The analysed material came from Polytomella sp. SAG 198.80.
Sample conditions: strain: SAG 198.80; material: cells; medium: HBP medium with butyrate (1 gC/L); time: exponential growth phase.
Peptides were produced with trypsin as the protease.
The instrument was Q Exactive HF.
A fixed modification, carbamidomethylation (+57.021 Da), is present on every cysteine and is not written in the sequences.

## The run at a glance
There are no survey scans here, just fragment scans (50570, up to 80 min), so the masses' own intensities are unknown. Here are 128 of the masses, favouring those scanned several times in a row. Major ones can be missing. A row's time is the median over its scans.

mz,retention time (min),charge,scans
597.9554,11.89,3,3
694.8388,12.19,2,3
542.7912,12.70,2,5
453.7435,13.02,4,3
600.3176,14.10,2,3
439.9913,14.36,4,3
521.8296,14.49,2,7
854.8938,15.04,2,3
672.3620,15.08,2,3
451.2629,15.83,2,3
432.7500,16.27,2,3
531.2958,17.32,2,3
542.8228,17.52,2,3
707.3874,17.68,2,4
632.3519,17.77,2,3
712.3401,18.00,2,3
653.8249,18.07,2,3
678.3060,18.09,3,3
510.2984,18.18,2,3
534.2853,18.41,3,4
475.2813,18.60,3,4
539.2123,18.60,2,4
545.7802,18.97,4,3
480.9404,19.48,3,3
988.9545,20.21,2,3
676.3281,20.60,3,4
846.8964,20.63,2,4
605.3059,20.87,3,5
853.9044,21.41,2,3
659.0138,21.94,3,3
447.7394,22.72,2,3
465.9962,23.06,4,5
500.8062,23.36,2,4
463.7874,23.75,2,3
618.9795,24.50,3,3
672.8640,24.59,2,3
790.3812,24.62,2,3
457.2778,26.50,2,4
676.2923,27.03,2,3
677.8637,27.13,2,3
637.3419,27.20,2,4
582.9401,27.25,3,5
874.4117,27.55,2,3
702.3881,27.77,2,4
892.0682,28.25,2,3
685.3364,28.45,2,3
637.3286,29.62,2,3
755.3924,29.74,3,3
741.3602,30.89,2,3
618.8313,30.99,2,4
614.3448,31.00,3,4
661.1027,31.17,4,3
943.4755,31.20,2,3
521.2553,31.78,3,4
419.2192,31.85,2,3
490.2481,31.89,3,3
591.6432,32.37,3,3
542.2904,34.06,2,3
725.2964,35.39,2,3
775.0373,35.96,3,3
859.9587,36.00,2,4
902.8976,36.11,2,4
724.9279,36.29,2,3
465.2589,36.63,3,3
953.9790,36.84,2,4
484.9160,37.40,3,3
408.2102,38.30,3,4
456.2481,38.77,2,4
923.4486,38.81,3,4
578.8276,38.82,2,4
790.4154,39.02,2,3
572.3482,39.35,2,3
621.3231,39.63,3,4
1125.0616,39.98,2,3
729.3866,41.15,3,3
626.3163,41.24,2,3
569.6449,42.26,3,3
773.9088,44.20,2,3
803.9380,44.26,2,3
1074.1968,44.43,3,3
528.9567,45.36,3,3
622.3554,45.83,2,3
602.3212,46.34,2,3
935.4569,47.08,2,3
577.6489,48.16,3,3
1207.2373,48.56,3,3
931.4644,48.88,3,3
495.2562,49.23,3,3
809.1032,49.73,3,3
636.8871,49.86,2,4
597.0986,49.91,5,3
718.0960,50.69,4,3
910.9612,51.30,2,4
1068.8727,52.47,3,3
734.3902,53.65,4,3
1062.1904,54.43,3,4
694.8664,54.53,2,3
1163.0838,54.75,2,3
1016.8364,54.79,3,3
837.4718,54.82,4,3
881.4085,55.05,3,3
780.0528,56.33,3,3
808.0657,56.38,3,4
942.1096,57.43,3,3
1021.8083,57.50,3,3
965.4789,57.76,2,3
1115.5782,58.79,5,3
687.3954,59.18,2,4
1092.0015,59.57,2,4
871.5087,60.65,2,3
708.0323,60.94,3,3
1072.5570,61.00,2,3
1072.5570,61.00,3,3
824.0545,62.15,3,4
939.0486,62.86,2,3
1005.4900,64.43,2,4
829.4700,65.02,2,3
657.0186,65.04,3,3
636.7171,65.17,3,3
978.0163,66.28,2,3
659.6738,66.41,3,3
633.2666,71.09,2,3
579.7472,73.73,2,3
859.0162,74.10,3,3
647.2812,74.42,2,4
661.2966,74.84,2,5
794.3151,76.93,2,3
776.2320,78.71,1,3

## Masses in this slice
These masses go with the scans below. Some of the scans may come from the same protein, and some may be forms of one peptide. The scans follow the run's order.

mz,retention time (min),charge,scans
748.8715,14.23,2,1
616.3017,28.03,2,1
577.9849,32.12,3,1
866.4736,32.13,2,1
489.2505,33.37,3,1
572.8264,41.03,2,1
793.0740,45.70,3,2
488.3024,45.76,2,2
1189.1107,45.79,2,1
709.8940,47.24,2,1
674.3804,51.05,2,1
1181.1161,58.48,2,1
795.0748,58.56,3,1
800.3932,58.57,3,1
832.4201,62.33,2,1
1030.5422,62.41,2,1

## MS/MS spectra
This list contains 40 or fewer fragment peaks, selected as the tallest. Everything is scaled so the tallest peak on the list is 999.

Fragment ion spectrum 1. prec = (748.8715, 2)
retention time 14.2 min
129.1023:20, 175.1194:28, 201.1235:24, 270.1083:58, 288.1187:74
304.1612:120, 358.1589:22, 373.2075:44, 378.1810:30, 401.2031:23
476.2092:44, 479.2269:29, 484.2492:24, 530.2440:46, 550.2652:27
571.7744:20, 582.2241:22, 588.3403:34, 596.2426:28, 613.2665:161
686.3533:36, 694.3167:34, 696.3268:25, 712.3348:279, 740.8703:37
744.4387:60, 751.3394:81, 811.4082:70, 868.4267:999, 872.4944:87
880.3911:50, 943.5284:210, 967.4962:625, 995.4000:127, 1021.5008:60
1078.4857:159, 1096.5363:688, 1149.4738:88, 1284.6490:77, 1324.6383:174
Putative peptide: ATDIEVGVVHGDER (prob. 0.99)
Protein: Proteasome subunit alpha type (PPAR00522_LOCUS17007, A0A7S0VDM3, Polytomella parva)
Annotation: {"y1": 175.1194, "b3-H2O": 270.1083, "b3": 288.1187, "y2": 304.1612, "int. DIE": 358.1589, "a4": 373.2075, "b4": 401.2031, "y4": 476.2092, "y9++": 484.2492, "b5": 530.2440, "y5-NH3": 596.2426, "y5": 613.2665, "y6-H2O": 694.3167, "y6": 712.3348, "y7": 811.4082, "y8": 868.4267, "y9": 967.4962, "y10": 1096.5363, "y12": 1324.6383}

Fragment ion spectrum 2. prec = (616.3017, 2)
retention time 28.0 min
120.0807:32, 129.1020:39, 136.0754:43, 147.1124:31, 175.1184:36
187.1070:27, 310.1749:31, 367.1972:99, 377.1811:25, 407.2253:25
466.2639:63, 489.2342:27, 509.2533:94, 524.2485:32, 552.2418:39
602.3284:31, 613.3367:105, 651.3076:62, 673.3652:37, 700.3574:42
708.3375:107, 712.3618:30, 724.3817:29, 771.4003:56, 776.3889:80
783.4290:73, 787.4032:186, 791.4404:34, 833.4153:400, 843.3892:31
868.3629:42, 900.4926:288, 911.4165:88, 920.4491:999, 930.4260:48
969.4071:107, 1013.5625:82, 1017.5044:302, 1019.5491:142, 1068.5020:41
Putative peptide: VDPSGYFVGYK (prob. 0.99)
Protein: Proteasome subunit alpha type (PPAR00522_LOCUS17007, A0A7S0VDM3, Polytomella parva)
Annotation: {"Imm-F": 120.0807, "y1-H2O": 129.1020, "Imm-Y": 136.0754, "y1": 147.1124, "a2": 187.1070, "y2": 310.1749, "y3": 367.1972, "y4": 466.2639, "y9++": 509.2533, "int. PSGYF": 552.2418, "y5": 613.3367, "int. PSGYFV": 651.3076, "y6": 776.3889, "y7": 833.4153, "y8": 920.4491, "y9": 1017.5044}

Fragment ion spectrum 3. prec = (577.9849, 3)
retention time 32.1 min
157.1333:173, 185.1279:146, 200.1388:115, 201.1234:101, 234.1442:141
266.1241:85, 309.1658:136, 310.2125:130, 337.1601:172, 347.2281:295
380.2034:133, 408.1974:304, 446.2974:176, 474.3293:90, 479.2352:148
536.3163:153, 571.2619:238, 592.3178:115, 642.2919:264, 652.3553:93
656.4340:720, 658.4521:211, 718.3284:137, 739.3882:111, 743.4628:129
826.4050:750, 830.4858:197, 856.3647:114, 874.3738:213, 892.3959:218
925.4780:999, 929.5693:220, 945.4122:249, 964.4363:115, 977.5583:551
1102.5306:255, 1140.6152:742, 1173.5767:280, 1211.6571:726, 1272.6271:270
Putative peptide: LAAAGHAYFSSPLVLSK (prob. 0.99)
Protein: Malate dehydrogenase (PPAR00522_LOCUS4260, A0A6U0UL10, Polytomella parva)
Annotation: {"a2": 157.1333, "b2": 185.1279, "int. LS": 201.1234, "y2": 234.1442, "int. AGH": 266.1241, "int. PLV": 310.2125, "int. AAGH": 337.1601, "y3": 347.2281, "y4": 446.2974, "b7": 592.3178, "y6": 656.4340, "y7": 743.4628, "y8": 830.4858, "y9": 977.5583, "y10": 1140.6152, "b12": 1173.5767, "y11": 1211.6571}

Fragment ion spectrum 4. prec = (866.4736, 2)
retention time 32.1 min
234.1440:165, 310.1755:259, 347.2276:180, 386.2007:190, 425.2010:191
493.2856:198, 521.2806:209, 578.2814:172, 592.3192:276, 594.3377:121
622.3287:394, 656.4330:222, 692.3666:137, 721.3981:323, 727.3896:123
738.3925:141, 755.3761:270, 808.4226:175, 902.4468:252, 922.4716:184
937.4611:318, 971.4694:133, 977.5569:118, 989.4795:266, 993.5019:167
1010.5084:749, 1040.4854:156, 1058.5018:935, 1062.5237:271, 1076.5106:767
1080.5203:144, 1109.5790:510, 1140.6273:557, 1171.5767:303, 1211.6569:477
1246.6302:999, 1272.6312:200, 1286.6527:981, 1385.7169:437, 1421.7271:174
Same neutral mass as scan 3, at another charge and at about the same time. Recurring here: scan 3's b7, y2, y3, y6, y9, y10 and y11.
Putative peptide: LAAAGHAYFSSPLVLSK (prob. 0.99)
Protein: Malate dehydrogenase (PPAR00522_LOCUS4260, A0A6U0UL10, Polytomella parva)
Annotation: {"y2": 234.1440, "y3": 347.2276, "a6": 493.2856, "b6": 521.2806, "b12-H2O++": 578.2814, "b7": 592.3192, "y6": 656.4330, "a8": 727.3896, "b8": 755.3761, "b9": 902.4468, "b10-H2O": 971.4694, "y9": 977.5569, "b10": 989.4795, "b11-H2O": 1058.5018, "b11": 1076.5106, "y10": 1140.6273, "y11": 1211.6569, "b13": 1286.6527, "b14": 1385.7169}

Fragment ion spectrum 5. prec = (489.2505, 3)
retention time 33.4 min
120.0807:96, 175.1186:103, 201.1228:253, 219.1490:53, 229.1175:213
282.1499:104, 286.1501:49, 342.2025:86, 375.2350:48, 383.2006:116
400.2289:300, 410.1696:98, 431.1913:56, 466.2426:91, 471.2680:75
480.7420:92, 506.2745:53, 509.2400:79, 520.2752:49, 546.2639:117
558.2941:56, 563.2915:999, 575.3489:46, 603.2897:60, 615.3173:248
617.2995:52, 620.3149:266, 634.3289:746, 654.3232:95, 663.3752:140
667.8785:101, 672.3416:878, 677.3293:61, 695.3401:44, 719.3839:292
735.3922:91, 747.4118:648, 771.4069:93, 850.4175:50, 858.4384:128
Putative peptide: no reliable match

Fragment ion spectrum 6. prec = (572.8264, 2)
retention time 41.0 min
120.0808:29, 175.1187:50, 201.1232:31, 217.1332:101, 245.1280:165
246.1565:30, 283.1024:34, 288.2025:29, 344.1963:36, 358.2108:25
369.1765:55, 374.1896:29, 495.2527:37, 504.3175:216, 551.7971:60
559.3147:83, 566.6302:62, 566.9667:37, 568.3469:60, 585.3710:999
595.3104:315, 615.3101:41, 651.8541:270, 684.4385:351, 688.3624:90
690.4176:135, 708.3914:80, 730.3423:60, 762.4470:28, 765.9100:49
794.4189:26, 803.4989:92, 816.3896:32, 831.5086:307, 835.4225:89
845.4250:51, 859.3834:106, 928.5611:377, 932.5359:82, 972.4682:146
Putative peptide: NPEISVPFLK isolated at M+1 (prob. 0.75); alternatively anything else (prob. 0.25)
Protein: Peptidase M1 leukotriene A4 hydrolase/aminopeptidase C-terminal domain-containing protein (PPAR00522_LOCUS21835, A0A7S0VL87, Polytomella parva), if the peptide is right
Annotation: {"Imm-F": 120.0808, "y4": 504.3175, "y6": 690.4176, "y7": 803.4989, "y8": 932.5359}

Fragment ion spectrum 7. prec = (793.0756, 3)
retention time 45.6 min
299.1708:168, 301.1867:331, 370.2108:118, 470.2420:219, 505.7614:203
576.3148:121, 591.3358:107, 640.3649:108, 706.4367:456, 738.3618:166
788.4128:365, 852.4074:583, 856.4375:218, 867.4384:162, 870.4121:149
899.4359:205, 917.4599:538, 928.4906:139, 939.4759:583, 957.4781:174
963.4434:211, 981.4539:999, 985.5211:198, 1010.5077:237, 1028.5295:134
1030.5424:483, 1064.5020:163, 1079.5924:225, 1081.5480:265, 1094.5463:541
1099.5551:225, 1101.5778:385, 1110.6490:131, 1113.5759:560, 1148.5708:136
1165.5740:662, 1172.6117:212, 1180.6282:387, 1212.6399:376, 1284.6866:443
Putative peptide: ALPLGTLSASETAALENM[+15.9949]TTELK (prob. 0.90)
Protein: Malate dehydrogenase (PPAR00522_LOCUS4260, A0A6U0UL10, Polytomella parva)
Annotation: {"y5": 591.3358, "y6": 738.3618, "y7-CH4SO": 788.4128, "y7": 852.4074, "y8-CH4SO": 917.4599, "y8-H2O": 963.4434, "y8": 981.4539, "y9-CH4SO": 1030.5424, "y9": 1094.5463, "y10-CH4SO": 1101.5778, "y10-NH3": 1148.5708, "y10": 1165.5740, "y11-CH4SO": 1172.6117, "b13": 1212.6399}

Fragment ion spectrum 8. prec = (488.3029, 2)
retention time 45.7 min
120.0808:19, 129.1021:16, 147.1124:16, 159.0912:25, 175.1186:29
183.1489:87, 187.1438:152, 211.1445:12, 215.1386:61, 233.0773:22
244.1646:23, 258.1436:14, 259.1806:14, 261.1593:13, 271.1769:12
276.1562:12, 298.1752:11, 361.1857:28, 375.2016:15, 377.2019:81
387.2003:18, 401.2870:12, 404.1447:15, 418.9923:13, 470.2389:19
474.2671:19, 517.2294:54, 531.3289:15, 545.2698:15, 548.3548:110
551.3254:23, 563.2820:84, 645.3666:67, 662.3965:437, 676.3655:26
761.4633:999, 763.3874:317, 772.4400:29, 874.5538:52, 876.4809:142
Putative peptide: unidentified

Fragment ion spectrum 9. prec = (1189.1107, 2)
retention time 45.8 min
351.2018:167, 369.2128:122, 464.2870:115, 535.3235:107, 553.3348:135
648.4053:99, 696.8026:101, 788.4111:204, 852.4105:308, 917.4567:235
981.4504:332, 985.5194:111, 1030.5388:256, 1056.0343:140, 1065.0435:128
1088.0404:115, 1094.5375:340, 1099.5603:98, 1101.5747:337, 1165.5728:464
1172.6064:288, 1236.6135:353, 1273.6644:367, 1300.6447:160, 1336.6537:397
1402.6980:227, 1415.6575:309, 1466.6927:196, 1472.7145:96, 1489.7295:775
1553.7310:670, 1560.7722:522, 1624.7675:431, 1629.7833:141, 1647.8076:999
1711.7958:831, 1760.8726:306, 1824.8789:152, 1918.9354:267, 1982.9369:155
Same neutral mass as scan 7, at another charge and at about the same time. The peaks in common include scan 7's y7, y8, y9 and y10.
Putative peptide: ALPLGTLSASETAALENM[+15.9949]TTELK (prob. 0.99)
Protein: Malate dehydrogenase (PPAR00522_LOCUS4260, A0A6U0UL10, Polytomella parva)
Annotation: {"int. PLGT": 369.2128, "b6-H2O": 535.3235, "b6": 553.3348, "b7-H2O": 648.4053, "y7-CH4SO": 788.4111, "y7": 852.4105, "y8-CH4SO": 917.4567, "y8": 981.4504, "y9-CH4SO": 1030.5388, "y21-H2O++": 1088.0404, "y9": 1094.5375, "y10-CH4SO": 1101.5747, "y10": 1165.5728, "y11-CH4SO": 1172.6064, "y11": 1236.6135, "y12-CH4SO": 1273.6644, "y13-CH4SO": 1402.6980, "y13": 1466.6927, "y14-CH4SO": 1489.7295, "y14": 1553.7310, "y15-CH4SO": 1560.7722, "y15": 1624.7675, "y16-CH4SO": 1647.8076, "y16": 1711.7958, "y17": 1824.8789, "y19": 1982.9369}

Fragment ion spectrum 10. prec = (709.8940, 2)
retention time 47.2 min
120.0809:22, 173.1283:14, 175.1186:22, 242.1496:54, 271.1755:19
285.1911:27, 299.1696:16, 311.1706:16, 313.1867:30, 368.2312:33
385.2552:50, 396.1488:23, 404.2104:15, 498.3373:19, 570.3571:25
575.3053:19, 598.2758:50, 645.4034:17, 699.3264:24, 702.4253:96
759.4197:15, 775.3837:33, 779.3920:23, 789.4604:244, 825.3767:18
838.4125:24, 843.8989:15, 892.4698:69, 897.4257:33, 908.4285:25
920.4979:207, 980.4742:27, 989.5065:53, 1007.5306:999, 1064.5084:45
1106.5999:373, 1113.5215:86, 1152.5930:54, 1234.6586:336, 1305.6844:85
Putative peptide: LAGAVSMSGFLPLR (prob. 0.99)
Protein: Phospholipase/carboxylesterase/thioesterase domain-containing protein (PPAR00522_LOCUS14008, A0A7S0V353, Polytomella parva)
Annotation: {"Imm-F": 120.0809, "y1": 175.1186, "b3": 242.1496, "y2-NH3": 271.1755, "a4": 285.1911, "int. AGAV": 299.1696, "b4": 313.1867, "y3-NH3": 368.2312, "y3": 385.2552, "y4": 498.3373, "y5": 645.4034, "y6": 702.4253, "y7": 789.4604, "y8": 920.4979, "y9": 1007.5306, "y10": 1106.5999, "y12": 1234.6586, "y13": 1305.6844}

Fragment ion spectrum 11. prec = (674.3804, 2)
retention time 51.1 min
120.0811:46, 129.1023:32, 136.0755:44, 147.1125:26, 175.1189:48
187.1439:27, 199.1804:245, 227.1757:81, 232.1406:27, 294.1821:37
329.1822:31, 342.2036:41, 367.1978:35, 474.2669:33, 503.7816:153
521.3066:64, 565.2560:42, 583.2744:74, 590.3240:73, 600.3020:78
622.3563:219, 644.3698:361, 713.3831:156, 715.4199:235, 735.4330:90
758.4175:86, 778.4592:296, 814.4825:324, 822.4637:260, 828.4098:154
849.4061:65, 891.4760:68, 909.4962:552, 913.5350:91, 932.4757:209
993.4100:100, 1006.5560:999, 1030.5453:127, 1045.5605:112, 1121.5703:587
Putative peptide: LIDPSSITNIFK (prob. 0.99)
Protein: Proteasome subunit alpha type (PPAR00522_LOCUS17007, A0A7S0VDM3, Polytomella parva)
Annotation: {"Imm-F": 120.0811, "y1-H2O": 129.1023, "y1": 147.1125, "a2": 199.1804, "b2": 227.1757, "y2": 294.1821, "int. ITN": 329.1822, "b3": 342.2036, "y9++": 503.7816, "y4": 521.3066, "int. PSSITN": 600.3020, "y5": 622.3563, "y6": 735.4330, "y7": 822.4637, "y8-H2O": 891.4760, "y8": 909.4962, "y9": 1006.5560, "y10": 1121.5703}
Looks chimeric with: TLACGTGTCALVVAGILEGR (3+), giving y1 175.1189, y2 232.1406, y4 474.2669, y6 644.3698, y8 814.4825, b10 993.4100

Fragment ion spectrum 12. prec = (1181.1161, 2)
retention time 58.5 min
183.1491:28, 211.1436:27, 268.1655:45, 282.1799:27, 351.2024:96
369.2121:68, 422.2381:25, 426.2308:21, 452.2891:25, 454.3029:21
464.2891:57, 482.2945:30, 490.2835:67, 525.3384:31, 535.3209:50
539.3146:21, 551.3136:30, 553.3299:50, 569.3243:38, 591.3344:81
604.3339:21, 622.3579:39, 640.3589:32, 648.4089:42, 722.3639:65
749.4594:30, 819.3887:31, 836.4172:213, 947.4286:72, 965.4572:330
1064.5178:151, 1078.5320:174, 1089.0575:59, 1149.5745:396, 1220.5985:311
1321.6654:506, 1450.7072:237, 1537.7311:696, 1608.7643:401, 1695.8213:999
Relative to scan 7, this peptide measures about 15.99 Da lighter. Recurring here: that scan's y5. Moved by the same mass: scan 7's y6 to 722.3639, y7 to 836.4172, y8 to 965.4572, y10 to 1149.5745.
Putative peptide: ALPLGTLSASETAALENMTTELK (prob. 0.99)
Protein: Malate dehydrogenase (PPAR00522_LOCUS4260, A0A6U0UL10, Polytomella parva)
Annotation: {"int. LP-CO": 183.1491, "int. LP": 211.1436, "int. PLG": 268.1655, "b3": 282.1799, "int. PLGT": 369.2121, "b5": 452.2891, "int. PLGTL": 482.2945, "y4": 490.2835, "a6": 525.3384, "b6-H2O": 535.3209, "b6": 553.3299, "int. PLGTLS": 569.3243, "y5": 591.3344, "b7-H2O": 648.4089, "y6": 722.3639, "y7-NH3": 819.3887, "y7": 836.4172, "y8": 965.4572, "y9": 1078.5320, "y21++": 1089.0575, "y10": 1149.5745, "y11": 1220.5985, "y12": 1321.6654, "y13": 1450.7072, "y14": 1537.7311, "y15": 1608.7643, "y16": 1695.8213}

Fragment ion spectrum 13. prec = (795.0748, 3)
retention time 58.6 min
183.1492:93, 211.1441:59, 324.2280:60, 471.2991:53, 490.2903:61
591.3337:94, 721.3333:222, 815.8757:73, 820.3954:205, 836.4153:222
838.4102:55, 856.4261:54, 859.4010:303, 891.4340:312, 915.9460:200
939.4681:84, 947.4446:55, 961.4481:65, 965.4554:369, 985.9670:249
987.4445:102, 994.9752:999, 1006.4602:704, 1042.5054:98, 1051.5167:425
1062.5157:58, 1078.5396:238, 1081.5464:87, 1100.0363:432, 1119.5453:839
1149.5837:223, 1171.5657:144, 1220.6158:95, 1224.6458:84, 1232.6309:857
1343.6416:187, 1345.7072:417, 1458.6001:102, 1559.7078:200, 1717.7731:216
Relative to scan 12, the neutral mass is about 21.98 Da heavier. The peaks in common include that scan's y4, y5, y7, y8, y9, y10 and y11. Shifted by that mass, divided by the ion's charge: scan 12's y14 to 1559.7078, y16 to 1717.7731, y21++ to 1100.0363.
Putative peptide: ALPLGTLSASETAALENMTTELK plus a sodium ion in place of a proton (+21.982 Da), site not determined (prob. 0.90)
Protein: Malate dehydrogenase (PPAR00522_LOCUS4260, A0A6U0UL10, Polytomella parva)
Annotation: {"int. LP-CO": 183.1492, "int. LP": 211.1441, "int. LPL": 324.2280, "y4": 490.2903, "y5": 591.3337, "y15++": 815.8757, "y7": 836.4153, "y16++": 859.4010, "y17++": 915.9460, "y8-H2O": 947.4446, "y8": 965.4554, "y19-H2O++": 985.9670, "y19++": 994.9752, "y20-H2O++": 1042.5054, "y20++": 1051.5167, "y9": 1078.5396, "y21++": 1100.0363, "y10": 1149.5837, "y11": 1220.6158, "y14": 1559.7078, "y16": 1717.7731}

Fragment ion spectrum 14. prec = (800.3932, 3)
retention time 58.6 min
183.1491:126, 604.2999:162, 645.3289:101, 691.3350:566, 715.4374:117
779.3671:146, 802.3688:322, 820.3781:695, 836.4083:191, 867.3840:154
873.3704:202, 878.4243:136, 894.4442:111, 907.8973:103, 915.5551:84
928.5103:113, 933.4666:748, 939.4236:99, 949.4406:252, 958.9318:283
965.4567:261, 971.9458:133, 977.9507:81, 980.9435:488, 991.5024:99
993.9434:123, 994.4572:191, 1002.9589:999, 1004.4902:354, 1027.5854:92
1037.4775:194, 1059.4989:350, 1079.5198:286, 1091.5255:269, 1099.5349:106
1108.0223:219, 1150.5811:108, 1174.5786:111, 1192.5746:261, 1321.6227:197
Putative peptide: ALPLGTLSASETAALENMTTELK and a calcium ion in place of two protons (+37.947 Da), position not fixed by the fragments (prob. 0.40); alternatively anything else (prob. 0.60)
Protein: Malate dehydrogenase (PPAR00522_LOCUS4260, A0A6U0UL10, Polytomella parva), if the peptide is right
Annotation: {"y7": 836.4083, "y16++": 867.3840, "y8": 965.4567, "y19-H2O++": 993.9434, "y19++": 1002.9589, "y20++": 1059.4989, "y21++": 1108.0223, "b14": 1321.6227}

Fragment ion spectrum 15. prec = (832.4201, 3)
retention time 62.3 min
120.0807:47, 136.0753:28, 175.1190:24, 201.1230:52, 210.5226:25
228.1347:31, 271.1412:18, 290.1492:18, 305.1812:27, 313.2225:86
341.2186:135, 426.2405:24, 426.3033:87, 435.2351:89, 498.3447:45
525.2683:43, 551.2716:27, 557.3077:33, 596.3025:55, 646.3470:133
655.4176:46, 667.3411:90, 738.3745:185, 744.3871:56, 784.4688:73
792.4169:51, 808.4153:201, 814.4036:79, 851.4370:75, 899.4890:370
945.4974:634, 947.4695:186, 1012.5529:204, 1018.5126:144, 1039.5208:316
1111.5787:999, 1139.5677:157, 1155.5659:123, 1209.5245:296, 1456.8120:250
Putative peptide: no confident match

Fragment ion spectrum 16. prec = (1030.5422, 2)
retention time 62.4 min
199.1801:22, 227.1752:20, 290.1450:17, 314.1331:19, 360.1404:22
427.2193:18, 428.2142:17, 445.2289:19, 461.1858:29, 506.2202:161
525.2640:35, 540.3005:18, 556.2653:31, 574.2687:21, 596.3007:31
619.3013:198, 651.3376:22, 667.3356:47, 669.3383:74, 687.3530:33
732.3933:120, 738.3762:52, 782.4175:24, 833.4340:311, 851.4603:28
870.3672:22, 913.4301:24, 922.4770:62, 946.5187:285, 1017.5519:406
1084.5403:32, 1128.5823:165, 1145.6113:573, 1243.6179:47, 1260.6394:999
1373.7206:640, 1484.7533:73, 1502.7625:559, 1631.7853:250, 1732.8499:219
Putative peptide: LLTTEEIDQALTIISERD (prob. 0.99)
Protein: Proteasome subunit alpha type (PPAR00522_LOCUS17007, A0A7S0VDM3, Polytomella parva)
Annotation: {"a2": 199.1801, "b2": 227.1752, "y2": 290.1450, "int. TEE": 360.1404, "int. IDQA": 428.2142, "int. LTTE": 445.2289, "int. TTEE": 461.1858, "y4": 506.2202, "b5-H2O": 540.3005, "y5": 619.3013, "b6-H2O": 669.3383, "b6": 687.3530, "y7": 833.4340, "y8": 946.5187, "y9": 1017.5519, "y10-NH3": 1128.5823, "y10": 1145.6113, "y11-NH3": 1243.6179, "y11": 1260.6394, "y12": 1373.7206, "y13-H2O": 1484.7533, "y13": 1502.7625, "y15": 1732.8499}

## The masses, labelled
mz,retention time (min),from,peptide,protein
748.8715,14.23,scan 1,ATDIEVGVVHGDER,Proteasome subunit alpha type (A0A7S0VDM3)
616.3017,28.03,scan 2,VDPSGYFVGYK,Proteasome subunit alpha type (A0A7S0VDM3)
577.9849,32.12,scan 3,LAAAGHAYFSSPLVLSK,Malate dehydrogenase (A0A6U0UL10)
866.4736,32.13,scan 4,LAAAGHAYFSSPLVLSK,Malate dehydrogenase (A0A6U0UL10)
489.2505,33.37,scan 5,no label,-
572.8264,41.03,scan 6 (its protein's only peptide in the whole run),NPEISVPFLK isolated at M+1 (uncertain),"Peptidase M1 leukotriene A4 hydrolase/aminopeptidase C-terminal domain-containing protein (A0A7S0VL87), if the peptide is right (rests on one peptide)"
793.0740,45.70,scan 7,ALPLGTLSASETAALENM[+15.9949]TTELK,Malate dehydrogenase (A0A6U0UL10)
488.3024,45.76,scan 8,no label,-
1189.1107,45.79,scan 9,ALPLGTLSASETAALENM[+15.9949]TTELK,Malate dehydrogenase (A0A6U0UL10)
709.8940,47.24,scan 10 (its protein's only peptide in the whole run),LAGAVSMSGFLPLR,Phospholipase/carboxylesterase/thioesterase domain-containing protein (A0A7S0V353) (rests on one peptide)
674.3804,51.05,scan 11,LIDPSSITNIFK,Proteasome subunit alpha type (A0A7S0VDM3)
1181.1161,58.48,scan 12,ALPLGTLSASETAALENMTTELK,Malate dehydrogenase (A0A6U0UL10)
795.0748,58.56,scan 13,ALPLGTLSASETAALENMTTELK + a sodium ion in place of a proton (+21.982 Da) (site open),Malate dehydrogenase (A0A6U0UL10)
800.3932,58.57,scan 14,ALPLGTLSASETAALENMTTELK with a calcium ion in place of two protons (+37.947 Da) (unlocalised) (only a guess),"Malate dehydrogenase (A0A6U0UL10), if the peptide is right"
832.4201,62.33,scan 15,no label,-
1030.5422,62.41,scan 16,LLTTEEIDQALTIISERD,Proteasome subunit alpha type (A0A7S0VDM3)

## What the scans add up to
- Scans 1, 2, 11 and 16: 4 peptides of Proteasome subunit alpha type (PPAR00522_LOCUS17007, A0A7S0VDM3, Polytomella parva). These scans cover residues 59-70, 153-163, 211-224 and 228-245 of its 245 residues.
- Scans 3, 4, 7, 9, 12 and 13: 2 peptides of Malate dehydrogenase (PPAR00522_LOCUS4260, A0A6U0UL10, Polytomella parva). These scans cover residues 290-306 and 312-334 of its 364 residues. Scan 14 may belong here too.